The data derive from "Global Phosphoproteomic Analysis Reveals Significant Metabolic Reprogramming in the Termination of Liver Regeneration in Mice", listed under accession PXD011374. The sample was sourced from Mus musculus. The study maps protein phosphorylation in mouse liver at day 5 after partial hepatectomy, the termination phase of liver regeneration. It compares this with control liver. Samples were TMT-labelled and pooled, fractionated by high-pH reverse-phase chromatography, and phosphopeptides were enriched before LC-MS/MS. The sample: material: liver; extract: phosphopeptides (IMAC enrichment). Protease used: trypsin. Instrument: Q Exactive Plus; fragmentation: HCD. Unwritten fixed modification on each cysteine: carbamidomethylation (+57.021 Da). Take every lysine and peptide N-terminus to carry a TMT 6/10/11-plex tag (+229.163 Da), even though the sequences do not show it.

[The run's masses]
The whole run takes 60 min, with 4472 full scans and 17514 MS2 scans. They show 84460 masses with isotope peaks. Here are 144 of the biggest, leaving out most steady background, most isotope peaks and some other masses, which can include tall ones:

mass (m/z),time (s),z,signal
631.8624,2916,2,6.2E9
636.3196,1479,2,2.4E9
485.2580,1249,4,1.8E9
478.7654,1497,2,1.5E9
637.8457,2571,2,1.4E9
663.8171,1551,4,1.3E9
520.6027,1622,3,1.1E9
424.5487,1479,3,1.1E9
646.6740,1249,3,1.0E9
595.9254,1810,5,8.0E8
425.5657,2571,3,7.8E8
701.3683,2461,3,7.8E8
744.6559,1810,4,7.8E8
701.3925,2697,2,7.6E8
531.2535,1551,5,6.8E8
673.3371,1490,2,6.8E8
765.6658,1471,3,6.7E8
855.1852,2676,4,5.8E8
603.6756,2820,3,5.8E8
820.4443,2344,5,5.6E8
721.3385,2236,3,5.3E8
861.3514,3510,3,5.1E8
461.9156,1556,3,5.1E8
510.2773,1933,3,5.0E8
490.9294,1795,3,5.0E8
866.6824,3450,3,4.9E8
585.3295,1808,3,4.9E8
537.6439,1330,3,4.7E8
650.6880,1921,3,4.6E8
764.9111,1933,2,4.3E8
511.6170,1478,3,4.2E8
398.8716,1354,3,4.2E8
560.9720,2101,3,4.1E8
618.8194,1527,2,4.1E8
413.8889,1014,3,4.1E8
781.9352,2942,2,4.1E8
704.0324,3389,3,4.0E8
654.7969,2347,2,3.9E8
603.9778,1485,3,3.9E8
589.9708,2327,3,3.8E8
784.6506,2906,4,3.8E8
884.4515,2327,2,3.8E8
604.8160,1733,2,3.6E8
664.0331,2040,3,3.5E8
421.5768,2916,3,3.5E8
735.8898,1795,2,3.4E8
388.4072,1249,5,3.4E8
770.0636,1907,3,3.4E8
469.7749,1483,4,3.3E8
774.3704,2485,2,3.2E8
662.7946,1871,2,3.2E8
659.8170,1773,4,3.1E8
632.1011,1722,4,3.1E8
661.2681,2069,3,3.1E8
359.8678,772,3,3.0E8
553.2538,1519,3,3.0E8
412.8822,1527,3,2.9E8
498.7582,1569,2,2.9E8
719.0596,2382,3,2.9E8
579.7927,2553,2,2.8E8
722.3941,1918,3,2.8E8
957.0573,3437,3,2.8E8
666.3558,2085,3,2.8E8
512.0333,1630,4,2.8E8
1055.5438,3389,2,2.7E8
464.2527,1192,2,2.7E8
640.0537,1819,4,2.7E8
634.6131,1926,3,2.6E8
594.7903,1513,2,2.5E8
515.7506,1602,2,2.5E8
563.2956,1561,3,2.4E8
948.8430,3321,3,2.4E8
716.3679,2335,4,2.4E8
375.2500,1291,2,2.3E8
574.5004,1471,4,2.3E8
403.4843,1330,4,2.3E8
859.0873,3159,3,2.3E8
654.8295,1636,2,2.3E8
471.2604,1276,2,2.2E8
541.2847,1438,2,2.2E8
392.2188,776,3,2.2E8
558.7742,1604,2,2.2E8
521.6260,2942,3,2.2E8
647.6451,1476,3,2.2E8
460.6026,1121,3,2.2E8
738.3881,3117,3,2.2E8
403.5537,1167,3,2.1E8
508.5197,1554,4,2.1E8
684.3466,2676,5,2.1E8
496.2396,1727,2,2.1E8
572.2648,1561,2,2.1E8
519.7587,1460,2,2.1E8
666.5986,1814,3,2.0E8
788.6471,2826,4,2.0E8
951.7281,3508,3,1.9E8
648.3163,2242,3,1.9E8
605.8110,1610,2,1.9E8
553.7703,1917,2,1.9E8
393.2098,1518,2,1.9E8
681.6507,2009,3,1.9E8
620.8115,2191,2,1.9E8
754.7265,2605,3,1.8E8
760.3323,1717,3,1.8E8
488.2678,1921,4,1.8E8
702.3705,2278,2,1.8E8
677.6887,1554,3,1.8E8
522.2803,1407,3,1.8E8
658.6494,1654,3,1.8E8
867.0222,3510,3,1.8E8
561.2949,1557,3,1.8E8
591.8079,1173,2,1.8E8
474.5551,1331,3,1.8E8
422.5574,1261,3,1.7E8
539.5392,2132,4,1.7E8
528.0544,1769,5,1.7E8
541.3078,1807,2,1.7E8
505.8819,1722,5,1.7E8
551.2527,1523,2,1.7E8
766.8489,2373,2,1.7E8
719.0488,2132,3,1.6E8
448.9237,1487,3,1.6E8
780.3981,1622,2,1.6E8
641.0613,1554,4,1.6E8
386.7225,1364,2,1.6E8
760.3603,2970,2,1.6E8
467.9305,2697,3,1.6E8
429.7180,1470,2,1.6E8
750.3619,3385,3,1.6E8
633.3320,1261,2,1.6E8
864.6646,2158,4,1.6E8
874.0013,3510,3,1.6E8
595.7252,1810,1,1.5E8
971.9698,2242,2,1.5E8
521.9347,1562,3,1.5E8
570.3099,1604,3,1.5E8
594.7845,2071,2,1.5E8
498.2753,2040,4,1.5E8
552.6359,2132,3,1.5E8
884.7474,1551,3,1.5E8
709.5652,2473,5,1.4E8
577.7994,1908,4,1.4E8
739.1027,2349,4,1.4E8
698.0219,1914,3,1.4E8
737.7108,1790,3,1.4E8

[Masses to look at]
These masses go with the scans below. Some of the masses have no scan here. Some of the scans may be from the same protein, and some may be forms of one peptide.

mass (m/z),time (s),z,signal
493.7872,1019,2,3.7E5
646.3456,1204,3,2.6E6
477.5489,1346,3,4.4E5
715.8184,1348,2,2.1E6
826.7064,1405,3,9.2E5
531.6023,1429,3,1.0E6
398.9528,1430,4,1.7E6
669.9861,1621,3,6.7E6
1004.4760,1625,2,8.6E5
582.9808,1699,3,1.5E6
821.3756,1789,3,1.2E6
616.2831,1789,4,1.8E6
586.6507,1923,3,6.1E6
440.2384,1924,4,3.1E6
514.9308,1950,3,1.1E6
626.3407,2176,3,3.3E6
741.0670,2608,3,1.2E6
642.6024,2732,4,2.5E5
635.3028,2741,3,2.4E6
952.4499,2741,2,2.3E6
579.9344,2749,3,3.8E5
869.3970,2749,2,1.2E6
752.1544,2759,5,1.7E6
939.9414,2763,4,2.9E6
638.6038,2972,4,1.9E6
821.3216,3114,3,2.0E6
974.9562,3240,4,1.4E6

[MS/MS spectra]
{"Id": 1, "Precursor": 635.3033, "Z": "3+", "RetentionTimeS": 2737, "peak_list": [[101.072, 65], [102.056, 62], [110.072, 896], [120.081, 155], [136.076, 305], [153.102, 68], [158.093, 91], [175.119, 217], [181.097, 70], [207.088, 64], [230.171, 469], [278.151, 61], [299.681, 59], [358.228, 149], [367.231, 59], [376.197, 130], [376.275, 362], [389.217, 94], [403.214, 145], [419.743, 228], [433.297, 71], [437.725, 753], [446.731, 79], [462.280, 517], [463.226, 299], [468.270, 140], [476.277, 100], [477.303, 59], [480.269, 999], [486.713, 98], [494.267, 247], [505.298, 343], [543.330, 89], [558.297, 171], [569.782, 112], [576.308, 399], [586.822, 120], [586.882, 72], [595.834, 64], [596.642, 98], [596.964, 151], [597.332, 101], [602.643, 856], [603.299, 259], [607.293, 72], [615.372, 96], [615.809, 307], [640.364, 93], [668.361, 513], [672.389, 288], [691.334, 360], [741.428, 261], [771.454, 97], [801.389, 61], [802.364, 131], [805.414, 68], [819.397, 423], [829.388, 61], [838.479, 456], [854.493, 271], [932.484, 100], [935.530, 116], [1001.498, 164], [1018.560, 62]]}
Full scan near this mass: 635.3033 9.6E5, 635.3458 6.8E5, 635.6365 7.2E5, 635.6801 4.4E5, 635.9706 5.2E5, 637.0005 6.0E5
Candidate sequences:
1. QFYHS[Phospho]IQDLSGGSR (99%)
From: Serine/threonine-protein kinase A-Raf (Araf, P04627)
Fragment assignments: 101.072 imm(Q), 110.072 imm(H), 120.081 imm(F), 136.076 imm(Y), 158.093 y1-NH3, 175.119 y1, 230.171 cleaved tag, 358.228 b1, 376.197 y4, 403.214 b4^2, 437.725 b5-H3PO4^2, 463.226 y5, 477.303 a2, 486.713 b5^2, 494.267 b6-H3PO4^2, 505.298 b2, 558.297 y6-H2O, 569.782 y11-H3PO4^2, 576.308 y6, 602.643 p-H3PO4^3, 607.293 b7^2, 615.809 b8-H3PO4^2, 640.364 a3, 668.361 b3, 691.334 y7, 801.389 y8-H2O, 802.364 y8-NH3, 805.414 b4, 819.397 y8, 932.484 y9, 1001.498 y10-H3PO4

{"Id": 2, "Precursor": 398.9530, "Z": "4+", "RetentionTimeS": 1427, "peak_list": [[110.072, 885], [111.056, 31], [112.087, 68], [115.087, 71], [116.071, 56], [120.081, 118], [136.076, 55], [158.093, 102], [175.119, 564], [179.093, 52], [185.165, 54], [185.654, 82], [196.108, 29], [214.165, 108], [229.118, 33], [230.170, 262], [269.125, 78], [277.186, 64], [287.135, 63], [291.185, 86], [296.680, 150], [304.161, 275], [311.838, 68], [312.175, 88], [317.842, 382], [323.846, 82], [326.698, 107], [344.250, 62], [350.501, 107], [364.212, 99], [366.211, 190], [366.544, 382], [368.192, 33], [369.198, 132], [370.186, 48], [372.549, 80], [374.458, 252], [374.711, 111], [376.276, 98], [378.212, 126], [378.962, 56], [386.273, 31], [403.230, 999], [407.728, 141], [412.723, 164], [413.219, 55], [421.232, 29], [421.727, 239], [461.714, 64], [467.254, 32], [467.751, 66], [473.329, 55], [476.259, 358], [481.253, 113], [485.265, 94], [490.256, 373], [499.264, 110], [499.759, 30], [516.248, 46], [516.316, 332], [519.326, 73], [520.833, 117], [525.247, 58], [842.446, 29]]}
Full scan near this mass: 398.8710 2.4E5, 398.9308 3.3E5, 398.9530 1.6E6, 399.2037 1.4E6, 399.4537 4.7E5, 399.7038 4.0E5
Candidate sequences:
1. RHS[Phospho]YSHIVER (98%)
From: Rho guanine nucleotide exchange factor 5 (Arhgef5, E9Q7D5)
Fragment assignments: 110.072 imm(H), 112.087 imm(R-NH3), 136.076 imm(Y), 158.093 y1-NH3, 175.119 y1, 229.118 int. VE, 230.170 cleaved tag, 287.135 y2-NH3, 296.680 b3-H3PO4^2, 304.161 y2, 374.458 p-H3PO4^4, 374.711 p-H3PO4^4 isotope, 378.212 b4-H3PO4^2, 386.273 b1, 403.230 y3, 421.727 b5-H3PO4^2, 461.714 b5-H2O^2, 490.256 b6-H3PO4^2, 516.316 y4, 842.446 b5-H3PO4

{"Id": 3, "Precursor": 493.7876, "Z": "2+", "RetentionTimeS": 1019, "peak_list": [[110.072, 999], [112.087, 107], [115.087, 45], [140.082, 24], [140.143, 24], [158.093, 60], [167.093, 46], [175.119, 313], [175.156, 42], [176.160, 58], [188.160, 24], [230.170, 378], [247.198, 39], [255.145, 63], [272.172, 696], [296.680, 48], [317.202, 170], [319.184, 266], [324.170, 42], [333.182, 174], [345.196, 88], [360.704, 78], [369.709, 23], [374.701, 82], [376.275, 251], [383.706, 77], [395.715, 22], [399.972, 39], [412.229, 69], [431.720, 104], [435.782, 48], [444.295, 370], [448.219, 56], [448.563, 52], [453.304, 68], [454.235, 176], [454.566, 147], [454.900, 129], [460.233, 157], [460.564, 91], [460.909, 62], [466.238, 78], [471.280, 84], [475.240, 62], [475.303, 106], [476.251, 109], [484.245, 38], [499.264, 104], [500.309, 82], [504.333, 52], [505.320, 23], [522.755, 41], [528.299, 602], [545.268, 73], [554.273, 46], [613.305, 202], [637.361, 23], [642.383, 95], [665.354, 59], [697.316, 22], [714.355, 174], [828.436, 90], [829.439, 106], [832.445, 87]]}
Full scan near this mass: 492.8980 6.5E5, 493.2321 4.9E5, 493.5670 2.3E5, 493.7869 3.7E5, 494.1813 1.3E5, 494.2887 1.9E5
Candidate sequences: unidentified

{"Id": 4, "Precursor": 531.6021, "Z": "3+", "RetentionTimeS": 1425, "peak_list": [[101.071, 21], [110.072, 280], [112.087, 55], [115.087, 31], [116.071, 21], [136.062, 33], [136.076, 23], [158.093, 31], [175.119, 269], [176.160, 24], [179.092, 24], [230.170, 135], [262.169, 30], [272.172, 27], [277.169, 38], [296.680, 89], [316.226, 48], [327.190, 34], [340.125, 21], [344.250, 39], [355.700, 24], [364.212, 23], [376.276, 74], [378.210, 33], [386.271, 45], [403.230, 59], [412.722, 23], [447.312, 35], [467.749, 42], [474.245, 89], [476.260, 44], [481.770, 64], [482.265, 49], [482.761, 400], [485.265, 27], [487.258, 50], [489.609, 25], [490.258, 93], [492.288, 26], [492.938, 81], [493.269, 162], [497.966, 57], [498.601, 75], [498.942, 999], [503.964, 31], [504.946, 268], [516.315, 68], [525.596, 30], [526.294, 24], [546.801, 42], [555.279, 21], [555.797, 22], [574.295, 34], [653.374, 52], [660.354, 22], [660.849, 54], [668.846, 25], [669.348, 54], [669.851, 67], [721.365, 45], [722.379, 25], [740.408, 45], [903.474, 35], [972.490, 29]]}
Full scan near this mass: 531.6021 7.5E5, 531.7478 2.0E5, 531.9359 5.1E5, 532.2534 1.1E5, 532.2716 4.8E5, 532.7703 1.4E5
Same neutral mass as scan 2, in a different charge state and at about the same time. Recurring here: that scan's b1, y1, y3 and y4.
Candidate sequences:
1. RHS[Phospho]YSHIVER (99%)
From: Rho guanine nucleotide exchange factor 5 (Arhgef5, E9Q7D5)
Fragment assignments: 110.072 imm(H), 112.087 imm(R-NH3), 136.076 imm(Y), 158.093 y1-NH3, 175.119 y1, 230.170 cleaved tag, 262.169 b2^2, 296.680 b3-H3PO4^2, 327.190 y5^2, 378.210 b4-H3PO4^2, 386.271 b1, 403.230 y3, 490.258 b6-H3PO4^2, 498.942 p-H3PO4^3, 516.315 y4, 525.596 p-H2O^3, 546.801 b7-H3PO4^2, 555.279 y9-H3PO4^2, 653.374 y5, 660.849 b9-H3PO4^2, 740.408 y6, 903.474 y7, 972.490 y8-H3PO4

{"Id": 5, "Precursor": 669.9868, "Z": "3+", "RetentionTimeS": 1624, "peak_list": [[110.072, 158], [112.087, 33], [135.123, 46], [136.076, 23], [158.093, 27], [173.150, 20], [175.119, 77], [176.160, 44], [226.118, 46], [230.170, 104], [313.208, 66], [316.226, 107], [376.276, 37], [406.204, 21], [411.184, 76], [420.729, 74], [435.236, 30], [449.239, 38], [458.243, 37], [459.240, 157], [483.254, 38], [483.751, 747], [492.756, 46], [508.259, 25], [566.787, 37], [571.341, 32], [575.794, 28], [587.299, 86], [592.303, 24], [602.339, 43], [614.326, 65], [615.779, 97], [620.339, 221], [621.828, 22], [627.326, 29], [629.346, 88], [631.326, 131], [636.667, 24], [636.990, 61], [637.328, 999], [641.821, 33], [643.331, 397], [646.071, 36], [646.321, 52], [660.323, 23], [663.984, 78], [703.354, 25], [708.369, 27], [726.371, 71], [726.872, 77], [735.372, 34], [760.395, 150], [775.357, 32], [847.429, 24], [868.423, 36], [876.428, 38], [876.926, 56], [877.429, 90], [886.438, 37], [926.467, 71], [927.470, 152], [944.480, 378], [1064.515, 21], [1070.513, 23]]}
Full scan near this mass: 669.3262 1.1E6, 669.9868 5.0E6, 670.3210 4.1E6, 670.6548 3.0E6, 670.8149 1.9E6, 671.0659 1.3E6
Candidate sequences:
1. GGDGAPRGS[Phospho]PSPASVSSGR (99%)
From: Serine/threonine-protein kinase A-Raf (Araf, P04627)
Fragment assignments: 112.087 imm(R-NH3), 158.093 y1-NH3, 175.119 y1, 226.118 int. GAP, 230.170 cleaved tag, 406.204 y4, 420.729 b7^2, 449.239 b8^2, 459.240 b3, 483.751 b9-H3PO4^2, 575.794 b11-H3PO4^2, 587.299 b5, 592.303 y6, 615.779 b11-H2O^2, 637.328 p-H3PO4^3, 646.321 y7-NH3, 663.984 p-H2O^3, 703.354 b14-H3PO4^2, 726.371 y16-H3PO4^2, 726.872 y16-H3PO4^2 isotope, 760.395 y8, 775.357 y16^2, 847.429 y9, 926.467 y10-H2O, 944.480 y10, 1070.513 y12-H3PO4

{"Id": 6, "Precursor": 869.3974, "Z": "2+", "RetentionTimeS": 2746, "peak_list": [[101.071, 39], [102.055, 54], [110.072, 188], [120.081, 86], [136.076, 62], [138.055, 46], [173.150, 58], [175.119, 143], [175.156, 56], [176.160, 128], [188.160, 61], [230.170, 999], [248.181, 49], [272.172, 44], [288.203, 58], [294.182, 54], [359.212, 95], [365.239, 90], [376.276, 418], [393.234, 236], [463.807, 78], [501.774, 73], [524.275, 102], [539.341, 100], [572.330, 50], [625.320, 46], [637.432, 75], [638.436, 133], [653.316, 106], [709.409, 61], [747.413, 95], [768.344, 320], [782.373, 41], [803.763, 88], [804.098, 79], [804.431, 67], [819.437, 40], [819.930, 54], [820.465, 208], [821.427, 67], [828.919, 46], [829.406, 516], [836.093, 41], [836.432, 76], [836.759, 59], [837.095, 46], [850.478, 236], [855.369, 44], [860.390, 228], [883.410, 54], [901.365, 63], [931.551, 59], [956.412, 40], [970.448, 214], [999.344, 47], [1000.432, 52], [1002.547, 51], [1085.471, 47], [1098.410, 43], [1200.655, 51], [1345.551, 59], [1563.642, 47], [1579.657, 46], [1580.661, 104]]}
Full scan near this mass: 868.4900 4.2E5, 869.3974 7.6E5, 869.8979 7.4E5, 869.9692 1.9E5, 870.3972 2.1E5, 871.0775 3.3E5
Candidate sequences:
1. YMEDSTY[Phospho]YK (95%)
From: Focal adhesion kinase 1 (Ptk2, P34152)
Fragment assignments: 102.055 imm(E), 136.076 imm(Y), 230.170 cleaved tag, 365.239 a1, 376.276 y1, 393.234 b1, 524.275 b2, 539.341 y2, 625.320 a3, 653.316 b3, 768.344 b4, 782.373 y3, 855.369 b5, 860.390 p-H2O^2, 883.410 y4, 956.412 b6, 970.448 y5, 1085.471 y6, 1345.551 y8

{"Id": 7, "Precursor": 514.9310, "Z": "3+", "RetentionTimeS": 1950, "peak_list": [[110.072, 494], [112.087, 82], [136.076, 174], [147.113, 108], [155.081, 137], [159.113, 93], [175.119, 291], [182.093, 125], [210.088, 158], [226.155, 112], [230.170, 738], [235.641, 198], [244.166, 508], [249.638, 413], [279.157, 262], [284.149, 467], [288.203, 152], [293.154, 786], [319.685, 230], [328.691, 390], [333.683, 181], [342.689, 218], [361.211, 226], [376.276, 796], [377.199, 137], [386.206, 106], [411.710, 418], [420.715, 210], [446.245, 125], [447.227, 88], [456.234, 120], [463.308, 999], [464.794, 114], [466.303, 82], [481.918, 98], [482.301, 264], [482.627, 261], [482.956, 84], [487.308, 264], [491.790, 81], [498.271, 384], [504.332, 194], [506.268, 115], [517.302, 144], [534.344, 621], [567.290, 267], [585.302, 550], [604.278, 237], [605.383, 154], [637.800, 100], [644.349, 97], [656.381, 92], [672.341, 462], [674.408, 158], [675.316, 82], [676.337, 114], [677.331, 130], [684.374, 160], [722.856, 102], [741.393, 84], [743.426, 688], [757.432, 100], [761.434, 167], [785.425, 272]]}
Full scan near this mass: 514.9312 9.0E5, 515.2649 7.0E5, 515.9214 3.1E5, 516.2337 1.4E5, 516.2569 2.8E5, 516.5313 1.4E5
Candidate sequences:
1. MHSVSS[Phospho]AASK (65%)
2. MHSVS[Phospho]SAASK (35%)
From: Aftiphilin (Aftph, Q80WT5)
Fragment assignments (first sequence): 110.072 imm(H), 230.170 cleaved tag, 249.638 b2^2, 284.149 b3-H2O^2, 293.154 b3^2, 333.683 b4-H2O^2, 342.689 b4^2, 361.211 b1, 376.276 y1, 377.199 b5-H2O^2, 386.206 b5^2, 420.715 b6-H3PO4^2, 456.234 b7-H3PO4^2, 463.308 y2, 498.271 b2, 534.344 y3, 567.290 b3-H2O, 585.302 b3, 605.383 y4, 674.408 y5-H3PO4, 684.374 b4, 761.434 y6-H3PO4

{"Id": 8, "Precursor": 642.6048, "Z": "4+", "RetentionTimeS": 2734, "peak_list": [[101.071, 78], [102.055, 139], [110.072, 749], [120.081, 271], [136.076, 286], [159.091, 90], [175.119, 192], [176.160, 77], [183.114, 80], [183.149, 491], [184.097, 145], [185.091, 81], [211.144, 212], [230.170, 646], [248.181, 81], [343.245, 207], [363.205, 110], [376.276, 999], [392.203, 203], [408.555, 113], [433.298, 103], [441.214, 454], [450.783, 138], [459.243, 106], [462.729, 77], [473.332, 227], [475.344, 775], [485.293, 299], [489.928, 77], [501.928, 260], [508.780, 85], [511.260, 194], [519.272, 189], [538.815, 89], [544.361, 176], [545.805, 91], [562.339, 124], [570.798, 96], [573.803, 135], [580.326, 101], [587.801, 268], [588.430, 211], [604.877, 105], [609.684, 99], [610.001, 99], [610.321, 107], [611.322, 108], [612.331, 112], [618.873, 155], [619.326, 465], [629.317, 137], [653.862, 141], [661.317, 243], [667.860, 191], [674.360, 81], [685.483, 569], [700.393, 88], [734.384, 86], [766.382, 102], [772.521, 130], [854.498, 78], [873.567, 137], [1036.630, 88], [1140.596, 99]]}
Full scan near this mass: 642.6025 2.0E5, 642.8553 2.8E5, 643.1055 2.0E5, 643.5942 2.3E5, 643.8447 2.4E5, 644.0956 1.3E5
Candidate sequences:
1. RSS[Phospho]QGVLHM[Oxidation]PLYTSPIVK (50%)
2. RS[Phospho]SQGVLHM[Oxidation]PLYTSPIVK (45%)
From: Hormone-sensitive lipase (Lipe, P54310)
Fragment assignments (first sequence): 101.071 imm(Q), 110.072 imm(H), 136.076 imm(Y), 183.149 int. PL-CO, 185.091 int. SP, 211.144 int. PL, 230.170 cleaved tag, 343.245 y4^2, 376.276 y1, 392.203 b8^3, 441.214 b9^3, 462.729 b6^2, 475.344 y2, 511.260 b11^3, 519.272 b7^2, 538.815 b8-H3PO4^2, 587.801 b8^2, 588.430 y3, 612.331 b9-H3PO4^2, 661.317 b9^2, 685.483 y4, 766.382 b11^2, 772.521 y5, 873.567 y6, 1036.630 y7

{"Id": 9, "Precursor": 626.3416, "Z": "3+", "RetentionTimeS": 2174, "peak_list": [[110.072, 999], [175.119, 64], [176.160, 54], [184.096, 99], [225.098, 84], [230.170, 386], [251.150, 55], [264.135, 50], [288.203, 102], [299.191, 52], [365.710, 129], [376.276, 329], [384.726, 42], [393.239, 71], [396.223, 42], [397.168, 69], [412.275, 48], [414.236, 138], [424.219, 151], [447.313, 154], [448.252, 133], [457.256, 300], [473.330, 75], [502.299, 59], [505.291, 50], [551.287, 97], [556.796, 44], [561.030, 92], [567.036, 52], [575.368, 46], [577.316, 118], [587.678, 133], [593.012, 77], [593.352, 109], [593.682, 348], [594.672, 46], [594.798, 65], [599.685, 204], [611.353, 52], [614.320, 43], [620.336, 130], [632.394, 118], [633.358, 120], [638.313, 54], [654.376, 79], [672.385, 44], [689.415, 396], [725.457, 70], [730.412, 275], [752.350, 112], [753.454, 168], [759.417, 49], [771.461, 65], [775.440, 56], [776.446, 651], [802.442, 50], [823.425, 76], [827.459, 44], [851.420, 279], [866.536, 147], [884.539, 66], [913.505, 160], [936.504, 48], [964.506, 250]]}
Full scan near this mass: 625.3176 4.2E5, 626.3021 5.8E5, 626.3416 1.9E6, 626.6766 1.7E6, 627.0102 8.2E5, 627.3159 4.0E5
Candidate sequences:
1. S[Phospho]IQGGVIHSGGQAK (99%)
From: Rho guanine nucleotide exchange factor 5 (Arhgef5, E9Q7D5)
Fragment assignments: 110.072 imm(H), 225.098 int. HS, 230.170 cleaved tag, 251.150 int. IH, 376.276 y1, 397.168 b1, 412.275 b2-H3PO4, 447.313 y2, 448.252 y7-H2O^2, 457.256 y7^2, 502.299 b8-H3PO4^2, 551.287 b8^2, 575.368 y3, 593.682 p-H3PO4^3, 594.798 b9^2, 611.353 y11-H2O^2, 620.336 p-H2O^3, 632.394 y4, 638.313 b3, 654.376 b5-H3PO4, 672.385 y5-NH3, 689.415 y5, 752.350 b5, 759.417 y6-NH3, 776.446 y6, 823.425 a6, 851.420 b6, 866.536 b7-H3PO4, 913.505 y7, 964.506 b7

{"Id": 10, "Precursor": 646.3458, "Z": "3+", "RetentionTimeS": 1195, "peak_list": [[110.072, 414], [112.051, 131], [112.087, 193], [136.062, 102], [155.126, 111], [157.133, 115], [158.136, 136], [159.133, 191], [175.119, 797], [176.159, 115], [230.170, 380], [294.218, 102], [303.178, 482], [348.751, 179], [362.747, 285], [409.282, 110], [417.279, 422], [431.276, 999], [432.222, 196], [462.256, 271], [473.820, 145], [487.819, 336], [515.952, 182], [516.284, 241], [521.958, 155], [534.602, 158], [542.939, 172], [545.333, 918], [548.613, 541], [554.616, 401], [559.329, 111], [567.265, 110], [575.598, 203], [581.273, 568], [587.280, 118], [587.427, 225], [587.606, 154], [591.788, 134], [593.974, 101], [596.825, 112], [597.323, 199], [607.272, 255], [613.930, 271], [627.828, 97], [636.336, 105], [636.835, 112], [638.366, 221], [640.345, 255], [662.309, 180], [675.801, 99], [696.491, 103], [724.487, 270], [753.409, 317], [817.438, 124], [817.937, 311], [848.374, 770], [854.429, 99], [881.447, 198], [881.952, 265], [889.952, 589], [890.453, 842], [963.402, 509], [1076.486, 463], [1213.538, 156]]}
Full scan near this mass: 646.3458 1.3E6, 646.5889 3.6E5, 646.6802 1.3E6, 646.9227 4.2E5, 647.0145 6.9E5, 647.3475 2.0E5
Candidate sequences: no reliable match

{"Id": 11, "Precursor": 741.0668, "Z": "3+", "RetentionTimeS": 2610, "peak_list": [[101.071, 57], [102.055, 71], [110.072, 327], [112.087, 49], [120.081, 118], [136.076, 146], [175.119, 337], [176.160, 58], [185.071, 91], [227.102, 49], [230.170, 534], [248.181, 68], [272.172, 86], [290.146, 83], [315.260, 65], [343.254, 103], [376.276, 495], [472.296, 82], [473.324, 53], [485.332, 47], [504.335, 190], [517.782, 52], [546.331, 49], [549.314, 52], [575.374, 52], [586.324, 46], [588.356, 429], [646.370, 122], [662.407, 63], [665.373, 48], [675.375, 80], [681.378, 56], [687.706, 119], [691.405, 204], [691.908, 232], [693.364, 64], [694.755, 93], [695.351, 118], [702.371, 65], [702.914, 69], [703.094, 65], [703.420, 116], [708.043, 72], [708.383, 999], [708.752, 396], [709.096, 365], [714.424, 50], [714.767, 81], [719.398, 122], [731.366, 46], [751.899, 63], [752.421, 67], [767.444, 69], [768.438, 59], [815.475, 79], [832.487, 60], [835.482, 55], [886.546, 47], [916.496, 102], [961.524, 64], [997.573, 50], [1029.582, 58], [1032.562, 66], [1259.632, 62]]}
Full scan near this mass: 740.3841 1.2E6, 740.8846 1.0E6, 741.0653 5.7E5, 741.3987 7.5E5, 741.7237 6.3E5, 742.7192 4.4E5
Candidate sequences:
1. RS[Phospho]SVLVTHAELMPDK (40%)
2. RSS[Phospho]VLVTHAELMPDK (30%)
3. RSSVLVT[Phospho]HAELMPDK (20%)
From: Dmx-like 2 (Dmxl2, B0V2P5)
Fragment assignments (first sequence): 102.055 imm(E), 110.072 imm(H), 112.087 imm(R-NH3), 230.170 cleaved tag, 376.276 y1, 517.782 b7-H2O^2, 546.331 b8-H3PO4^2, 588.356 y3, 646.370 b10-H3PO4^2, 702.371 y4-NH3, 702.914 b11-H3PO4^2, 703.420 b11-H3PO4^2 isotope, 719.398 y4, 751.899 b11^2, 768.438 b12-H3PO4^2, 832.487 y5, 961.524 y6, 1032.562 y7

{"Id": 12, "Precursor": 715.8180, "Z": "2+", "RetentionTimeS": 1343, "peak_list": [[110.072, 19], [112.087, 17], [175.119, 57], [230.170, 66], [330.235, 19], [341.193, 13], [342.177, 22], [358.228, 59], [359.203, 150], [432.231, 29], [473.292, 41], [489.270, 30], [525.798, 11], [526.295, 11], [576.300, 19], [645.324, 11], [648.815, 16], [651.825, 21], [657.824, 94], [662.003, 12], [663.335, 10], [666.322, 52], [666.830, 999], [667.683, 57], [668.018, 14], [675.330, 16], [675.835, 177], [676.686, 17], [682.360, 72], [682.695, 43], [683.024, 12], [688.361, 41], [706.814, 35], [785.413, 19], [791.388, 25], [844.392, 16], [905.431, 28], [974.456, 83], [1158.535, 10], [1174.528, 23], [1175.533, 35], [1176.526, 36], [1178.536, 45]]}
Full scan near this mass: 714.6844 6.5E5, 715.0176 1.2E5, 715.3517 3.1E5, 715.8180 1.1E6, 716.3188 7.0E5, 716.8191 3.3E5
Candidate sequences:
1. QMSSQNS[Phospho]PSR (99%)
From: Nuclear receptor coactivator 1 (Ncoa1, P70365)
Fragment assignments: 112.087 imm(R-NH3), 175.119 y1, 230.170 cleaved tag, 330.235 a1, 341.193 y3-H2O, 342.177 y3-NH3, 358.228 b1, 359.203 y3, 489.270 b2, 576.300 b3, 645.324 b4-H2O, 663.335 b4, 666.830 p-H3PO4^2, 706.814 p-H2O^2, 791.388 b5, 844.392 y8-H3PO4, 905.431 b6, 974.456 b7-H3PO4, 1158.535 b9-H3PO4

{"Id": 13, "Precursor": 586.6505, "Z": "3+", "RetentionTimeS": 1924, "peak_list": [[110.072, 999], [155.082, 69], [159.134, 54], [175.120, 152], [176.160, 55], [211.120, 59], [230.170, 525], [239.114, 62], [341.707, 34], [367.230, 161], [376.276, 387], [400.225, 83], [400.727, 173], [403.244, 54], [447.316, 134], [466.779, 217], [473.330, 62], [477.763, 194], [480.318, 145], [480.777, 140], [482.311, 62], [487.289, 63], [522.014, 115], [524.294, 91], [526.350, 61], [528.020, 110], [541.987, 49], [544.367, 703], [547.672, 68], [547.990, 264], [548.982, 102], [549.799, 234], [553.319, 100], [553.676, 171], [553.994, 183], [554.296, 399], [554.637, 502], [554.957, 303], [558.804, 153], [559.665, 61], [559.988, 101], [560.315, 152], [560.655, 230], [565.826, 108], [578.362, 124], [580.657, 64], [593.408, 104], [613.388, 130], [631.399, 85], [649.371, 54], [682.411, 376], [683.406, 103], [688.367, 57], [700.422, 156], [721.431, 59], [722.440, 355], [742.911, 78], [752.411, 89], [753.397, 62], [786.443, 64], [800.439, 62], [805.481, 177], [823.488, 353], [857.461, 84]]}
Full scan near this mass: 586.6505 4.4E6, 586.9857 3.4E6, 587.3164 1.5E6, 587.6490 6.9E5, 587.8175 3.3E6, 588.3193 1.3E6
Candidate sequences:
1. HLLETHSS[Phospho]PAK (95%)
From: Aftiphilin (Aftph, Q80WT5)
Fragment assignments: 110.072 imm(H), 211.120 int. TH-CO, 230.170 cleaved tag, 239.114 int. TH, 367.230 b1, 376.276 y1, 403.244 b5-H2O^2, 447.316 y2, 480.318 b2, 480.777 b6^2, 524.294 b7^2, 544.367 y3, 553.994 p-H3PO4^3, 558.804 b8-H3PO4^2, 613.388 y4-H3PO4, 700.422 y5-H3PO4, 722.440 b4, 805.481 b5-H2O, 823.488 b5

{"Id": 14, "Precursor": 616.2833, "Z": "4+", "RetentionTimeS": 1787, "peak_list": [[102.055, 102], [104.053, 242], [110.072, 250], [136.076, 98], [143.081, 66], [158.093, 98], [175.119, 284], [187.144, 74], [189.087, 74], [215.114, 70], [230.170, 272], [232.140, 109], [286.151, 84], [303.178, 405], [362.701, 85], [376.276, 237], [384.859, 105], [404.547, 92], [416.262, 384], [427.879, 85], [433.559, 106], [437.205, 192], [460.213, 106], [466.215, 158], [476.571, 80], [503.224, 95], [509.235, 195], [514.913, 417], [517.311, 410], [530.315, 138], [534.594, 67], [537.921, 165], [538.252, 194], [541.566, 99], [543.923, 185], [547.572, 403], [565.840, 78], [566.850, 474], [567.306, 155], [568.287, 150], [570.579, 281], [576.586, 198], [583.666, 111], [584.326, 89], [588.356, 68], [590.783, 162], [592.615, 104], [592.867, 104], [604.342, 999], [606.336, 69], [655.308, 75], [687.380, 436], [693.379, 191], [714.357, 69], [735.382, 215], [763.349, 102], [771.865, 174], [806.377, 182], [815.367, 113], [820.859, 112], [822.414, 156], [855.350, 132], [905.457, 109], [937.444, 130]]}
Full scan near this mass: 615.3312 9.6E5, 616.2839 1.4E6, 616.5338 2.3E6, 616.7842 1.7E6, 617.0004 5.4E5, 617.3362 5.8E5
Candidate sequences:
1. RNS[Phospho]YRGHESEDSMSTLAGR (95%)
From: Neogenin (Neo1, P97798)
Fragment assignments: 102.055 imm(E), 104.053 imm(M), 110.072 imm(H), 136.076 imm(Y), 158.093 y1-NH3, 175.119 y1, 189.087 int. ST, 215.114 y2-NH3, 230.170 cleaved tag, 232.140 y2, 286.151 y3-NH3, 303.178 y3, 416.262 y4, 437.205 b8^3, 466.215 b9^3, 509.235 b10^3, 517.311 y5, 547.572 b11^3, 576.586 b12^3, 590.783 b7^2, 604.342 y6, 655.308 b8^2, 714.357 b10-H3PO4^2, 735.382 y7, 763.349 b10^2, 771.865 b11-H3PO4^2, 820.859 b11^2, 822.414 y8, 937.444 y9

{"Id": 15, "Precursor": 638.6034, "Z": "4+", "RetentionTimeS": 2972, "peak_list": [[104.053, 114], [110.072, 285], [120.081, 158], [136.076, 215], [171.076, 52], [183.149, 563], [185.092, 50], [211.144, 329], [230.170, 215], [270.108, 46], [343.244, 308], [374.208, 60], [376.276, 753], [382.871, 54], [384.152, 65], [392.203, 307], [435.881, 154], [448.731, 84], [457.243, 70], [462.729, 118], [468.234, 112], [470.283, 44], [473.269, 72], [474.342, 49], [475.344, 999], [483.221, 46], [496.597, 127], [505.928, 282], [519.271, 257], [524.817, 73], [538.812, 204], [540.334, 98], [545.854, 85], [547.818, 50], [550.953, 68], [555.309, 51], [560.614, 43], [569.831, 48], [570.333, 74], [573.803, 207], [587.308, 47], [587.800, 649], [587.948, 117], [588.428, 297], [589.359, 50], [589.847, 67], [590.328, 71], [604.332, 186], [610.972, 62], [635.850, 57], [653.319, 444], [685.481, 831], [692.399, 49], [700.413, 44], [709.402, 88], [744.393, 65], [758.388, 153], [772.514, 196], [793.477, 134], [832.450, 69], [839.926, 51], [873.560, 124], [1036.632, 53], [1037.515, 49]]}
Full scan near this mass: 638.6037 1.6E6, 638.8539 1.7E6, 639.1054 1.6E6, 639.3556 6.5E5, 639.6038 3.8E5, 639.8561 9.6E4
Candidate sequences:
1. RSS[Phospho]QGVLHMPLYTSPIVK (50%)
2. RS[Phospho]SQGVLHMPLYTSPIVK (45%)
From: Hormone-sensitive lipase (Lipe, P54310)
Fragment assignments (first sequence): 104.053 imm(M), 110.072 imm(H), 136.076 imm(Y), 183.149 int. PL-CO, 185.092 int. SP, 211.144 int. PL, 230.170 cleaved tag, 343.244 y4^2, 374.208 int. PLY, 376.276 y1, 392.203 b8^3, 435.881 b9^3, 462.729 b6^2, 468.234 b10^3, 470.283 b7-H3PO4^2, 475.344 y2, 505.928 b11^3, 519.271 b7^2, 538.812 b8-H3PO4^2, 587.800 b8^2, 588.428 y3, 604.332 b9-H3PO4^2, 653.319 b9^2, 685.481 y4, 709.402 b11-H3PO4^2, 758.388 b11^2, 772.514 y5, 839.926 b12^2, 873.560 y6, 1036.632 y7

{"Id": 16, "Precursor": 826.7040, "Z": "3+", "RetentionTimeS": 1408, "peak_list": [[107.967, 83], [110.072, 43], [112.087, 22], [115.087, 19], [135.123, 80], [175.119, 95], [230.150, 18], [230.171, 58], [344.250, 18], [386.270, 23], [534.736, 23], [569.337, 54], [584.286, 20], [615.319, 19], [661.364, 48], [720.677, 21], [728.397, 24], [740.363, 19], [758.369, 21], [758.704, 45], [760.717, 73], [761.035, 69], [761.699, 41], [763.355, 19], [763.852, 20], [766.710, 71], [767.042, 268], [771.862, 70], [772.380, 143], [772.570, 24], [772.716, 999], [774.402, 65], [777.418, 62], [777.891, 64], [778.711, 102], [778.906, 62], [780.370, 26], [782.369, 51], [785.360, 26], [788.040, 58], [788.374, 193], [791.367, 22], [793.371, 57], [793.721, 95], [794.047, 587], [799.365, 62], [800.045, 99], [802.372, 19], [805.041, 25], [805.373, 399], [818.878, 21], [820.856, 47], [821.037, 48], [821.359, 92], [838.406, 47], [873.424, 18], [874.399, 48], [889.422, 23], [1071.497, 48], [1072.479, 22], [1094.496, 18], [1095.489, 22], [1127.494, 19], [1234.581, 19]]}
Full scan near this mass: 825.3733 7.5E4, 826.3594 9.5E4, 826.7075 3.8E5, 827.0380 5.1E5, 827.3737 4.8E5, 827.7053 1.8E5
Compared with scan 14, this peptide measures about 15.99 Da heavier. The peaks in common include that scan's b11^2 and y1. Moved by the same mass: that scan's y8 to 838.406.
Candidate sequences:
1. RNSYRGHES[Phospho]EDSM[Oxidation]STLAGR (80%)
2. RNS[Phospho]YRGHESEDSM[Oxidation]STLAGR (5%)
From: Neogenin (Neo1, P97798)
Fragment assignments (first sequence): 110.072 imm(H), 112.087 imm(R-NH3), 175.119 y1, 230.171 cleaved tag, 386.270 b1, 569.337 b3-H2O, 615.319 b8^2, 771.862 b11-H3PO4^2, 794.047 p-H3PO4^3, 805.373 p-CH4SO^3, 820.856 b11^2, 821.037 p-NH3^3, 821.359 b11^2 isotope, 838.406 y8

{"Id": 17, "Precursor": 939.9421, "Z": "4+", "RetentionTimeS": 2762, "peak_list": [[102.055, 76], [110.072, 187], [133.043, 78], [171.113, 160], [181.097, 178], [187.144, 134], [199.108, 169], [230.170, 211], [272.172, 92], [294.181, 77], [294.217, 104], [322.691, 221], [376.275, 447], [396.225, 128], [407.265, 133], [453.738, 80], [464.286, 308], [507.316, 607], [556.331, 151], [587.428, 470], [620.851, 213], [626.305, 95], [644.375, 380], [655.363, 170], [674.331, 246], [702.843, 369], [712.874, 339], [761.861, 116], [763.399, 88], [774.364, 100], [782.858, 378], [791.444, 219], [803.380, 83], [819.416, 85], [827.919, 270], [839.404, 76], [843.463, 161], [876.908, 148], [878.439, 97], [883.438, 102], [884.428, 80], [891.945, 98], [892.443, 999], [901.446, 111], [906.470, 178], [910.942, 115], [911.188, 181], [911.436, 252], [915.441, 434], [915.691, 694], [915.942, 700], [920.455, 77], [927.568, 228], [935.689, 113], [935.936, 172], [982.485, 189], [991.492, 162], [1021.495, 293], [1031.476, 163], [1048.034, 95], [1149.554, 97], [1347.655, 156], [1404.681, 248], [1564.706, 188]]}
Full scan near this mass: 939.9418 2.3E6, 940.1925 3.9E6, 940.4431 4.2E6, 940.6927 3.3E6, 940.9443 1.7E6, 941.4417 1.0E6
Candidate sequences:
1. KPENPSES[Phospho]DTEEPTICGPTQDDFHMK (95%)
From: Protein SAAL1 (Saal1, Q9D2C2)
Fragment assignments: 102.055 imm(E), 110.072 imm(H), 133.043 imm(C(cam)), 171.113 int. PT-CO, 181.097 int. PT-H2O, 199.108 int. PT, 230.170 cleaved tag, 294.217 b1^2, 322.691 y3^2, 376.275 y1, 396.225 y4^2, 407.265 b3^2, 453.738 y5^2, 464.286 b4^2, 507.316 y2, 556.331 b6^2, 587.428 b1, 620.851 b7^2, 644.375 y3, 655.363 b8-H3PO4^2, 674.331 y9^2, 702.843 y10^2, 712.874 b9-H3PO4^2, 761.861 b9^2, 763.399 b10-H3PO4^2, 782.858 y11^2, 791.444 y4, 803.380 b10-H2O^2, 827.919 b11-H3PO4^2, 839.404 y12^2, 876.908 b11^2, 892.443 b12-H3PO4^2, 906.470 y5, 915.441 p-H3PO4^4, 915.691 p-H3PO4^4 isotope, 915.942 p-H3PO4^4 2nd isotope, 927.568 b4, 935.689 p-NH3^4, 935.936 p-NH3^4 isotope, 991.492 b14-H3PO4^2, 1021.495 y6, 1031.476 b14-H2O^2, 1048.034 b15-H3PO4^2, 1149.554 y7, 1347.655 y9, 1404.681 y10, 1564.706 y11

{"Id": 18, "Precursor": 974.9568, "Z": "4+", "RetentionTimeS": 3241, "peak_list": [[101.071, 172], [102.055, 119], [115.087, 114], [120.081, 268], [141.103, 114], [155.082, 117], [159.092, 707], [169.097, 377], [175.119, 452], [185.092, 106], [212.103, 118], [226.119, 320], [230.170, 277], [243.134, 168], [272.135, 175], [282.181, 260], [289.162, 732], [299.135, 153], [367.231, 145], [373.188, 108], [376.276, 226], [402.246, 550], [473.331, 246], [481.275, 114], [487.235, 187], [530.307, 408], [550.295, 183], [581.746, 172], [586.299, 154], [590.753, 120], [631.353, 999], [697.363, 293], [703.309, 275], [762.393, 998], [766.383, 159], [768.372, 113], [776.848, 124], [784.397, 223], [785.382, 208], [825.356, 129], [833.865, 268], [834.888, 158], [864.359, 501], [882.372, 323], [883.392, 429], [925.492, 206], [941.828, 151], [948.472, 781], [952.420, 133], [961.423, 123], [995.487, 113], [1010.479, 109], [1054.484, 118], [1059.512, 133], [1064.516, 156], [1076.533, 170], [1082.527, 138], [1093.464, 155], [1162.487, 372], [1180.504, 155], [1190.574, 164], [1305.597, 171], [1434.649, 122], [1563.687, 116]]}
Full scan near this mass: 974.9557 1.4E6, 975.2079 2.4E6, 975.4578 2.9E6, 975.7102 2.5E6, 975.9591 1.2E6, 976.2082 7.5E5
Candidate sequences:
1. HNS[Phospho]FSPNSPQFNVSSPALLEEDNQWMTQINR (75%)
2. HNSFS[Phospho]PNSPQFNVSSPALLEEDNQWMTQINR (25%)
From: N-terminal EF-hand calcium-binding protein 1 (Necab1, Q8BG18)
Fragment assignments (first sequence): 101.071 imm(Q), 102.055 imm(E), 120.081 imm(F), 141.103 int. PA-CO, 159.092 imm(W), 169.097 int. PA, 175.119 y1, 185.092 int. SP, 212.103 int. PN, 226.119 int. PQ, 230.170 cleaved tag, 243.134 int. LE, 272.135 y2-NH3, 282.181 int. PAL, 289.162 y2, 299.135 int. SPN, 367.231 b1, 373.188 y6-NH3^2, 402.246 y3, 481.275 b2, 530.307 y4, 550.295 b3-H3PO4, 581.746 b8-H2O^2, 586.299 int. PQFNV, 590.753 b8^2, 631.353 y5, 697.363 b4-H3PO4, 703.309 b10^2, 762.393 y6, 776.848 b11^2, 784.397 b5-H3PO4, 825.356 b12-NH3^2, 833.865 b12^2, 864.359 b5-H2O, 882.372 b5, 883.392 b13^2, 948.472 y7, 961.423 b6-H2O, 995.487 b7-H3PO4, 1054.484 b17^2, 1059.512 y8-NH3, 1076.533 y8, 1082.527 b8-H3PO4, 1093.464 b7, 1162.487 b8-H2O, 1180.504 b8, 1190.574 y9, 1305.597 y10, 1434.649 y11, 1563.687 y12

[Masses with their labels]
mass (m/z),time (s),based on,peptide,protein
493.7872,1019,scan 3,not assigned,-
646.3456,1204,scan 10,not assigned,-
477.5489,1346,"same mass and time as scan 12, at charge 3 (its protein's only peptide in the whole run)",QMSSQNS[Phospho]PSR,Ncoa1 (rests on one peptide)
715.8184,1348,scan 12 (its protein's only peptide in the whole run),QMSSQNS[Phospho]PSR,Ncoa1 (rests on one peptide)
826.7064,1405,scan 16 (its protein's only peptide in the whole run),RNSYRGHES[Phospho]EDSM[Oxidation]STLAGR (site uncertain),Neo1 (rests on one peptide)
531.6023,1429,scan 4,RHS[Phospho]YSHIVER,Arhgef5
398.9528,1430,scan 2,RHS[Phospho]YSHIVER,Arhgef5
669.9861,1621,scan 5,GGDGAPRGS[Phospho]PSPASVSSGR,Araf
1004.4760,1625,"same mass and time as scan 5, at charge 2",GGDGAPRGS[Phospho]PSPASVSSGR,Araf
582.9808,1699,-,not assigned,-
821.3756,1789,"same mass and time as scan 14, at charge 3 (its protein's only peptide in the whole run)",RNS[Phospho]YRGHESEDSMSTLAGR,Neo1 (rests on one peptide)
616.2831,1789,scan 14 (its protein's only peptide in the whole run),RNS[Phospho]YRGHESEDSMSTLAGR,Neo1 (rests on one peptide)
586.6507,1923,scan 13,HLLETHSS[Phospho]PAK,Aftph
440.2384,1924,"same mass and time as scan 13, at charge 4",HLLETHSS[Phospho]PAK,Aftph
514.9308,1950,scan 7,MHSVSS[Phospho]AASK (site uncertain),Aftph
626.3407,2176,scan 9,S[Phospho]IQGGVIHSGGQAK,Arhgef5
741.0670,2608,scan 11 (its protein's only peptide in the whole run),RS[Phospho]SVLVTHAELMPDK (site uncertain),Dmxl2 (rests on one peptide)
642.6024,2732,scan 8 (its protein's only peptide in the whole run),RSS[Phospho]QGVLHM[Oxidation]PLYTSPIVK (site uncertain),Lipe (rests on one peptide)
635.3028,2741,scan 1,QFYHS[Phospho]IQDLSGGSR,Araf
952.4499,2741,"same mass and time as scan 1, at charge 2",QFYHS[Phospho]IQDLSGGSR,Araf
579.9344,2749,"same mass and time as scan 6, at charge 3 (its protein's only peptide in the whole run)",YMEDSTY[Phospho]YK,Ptk2 (rests on one peptide)
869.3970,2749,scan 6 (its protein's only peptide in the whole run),YMEDSTY[Phospho]YK,Ptk2 (rests on one peptide)
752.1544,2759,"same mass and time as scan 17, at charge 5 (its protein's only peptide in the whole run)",KPENPSES[Phospho]DTEEPTICGPTQDDFHMK,Saal1 (rests on one peptide)
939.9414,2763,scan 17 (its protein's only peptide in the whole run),KPENPSES[Phospho]DTEEPTICGPTQDDFHMK,Saal1 (rests on one peptide)
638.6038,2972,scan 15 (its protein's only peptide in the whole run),RSS[Phospho]QGVLHMPLYTSPIVK (site uncertain),Lipe (rests on one peptide)
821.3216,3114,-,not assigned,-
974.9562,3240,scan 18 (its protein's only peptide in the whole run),HNS[Phospho]FSPNSPQFNVSSPALLEEDNQWMTQINR (site uncertain),Necab1 (rests on one peptide)

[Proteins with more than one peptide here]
- Scans 1 and 5: 2 peptides of Serine/threonine-protein kinase A-Raf (Araf, P04627). These scans cover residues 153-166 and 247-265 of its 604 residues.
- Scans 2, 4 and 9: 2 peptides of Rho guanine nucleotide exchange factor 5 (Arhgef5, E9Q7D5). These scans cover residues 718-727 and 851-864 of its 1581 residues.
- Scans 7 and 13: 2 peptides of Aftiphilin (Aftph, Q80WT5). These scans cover residues 616-625 and 673-683 of its 931 residues.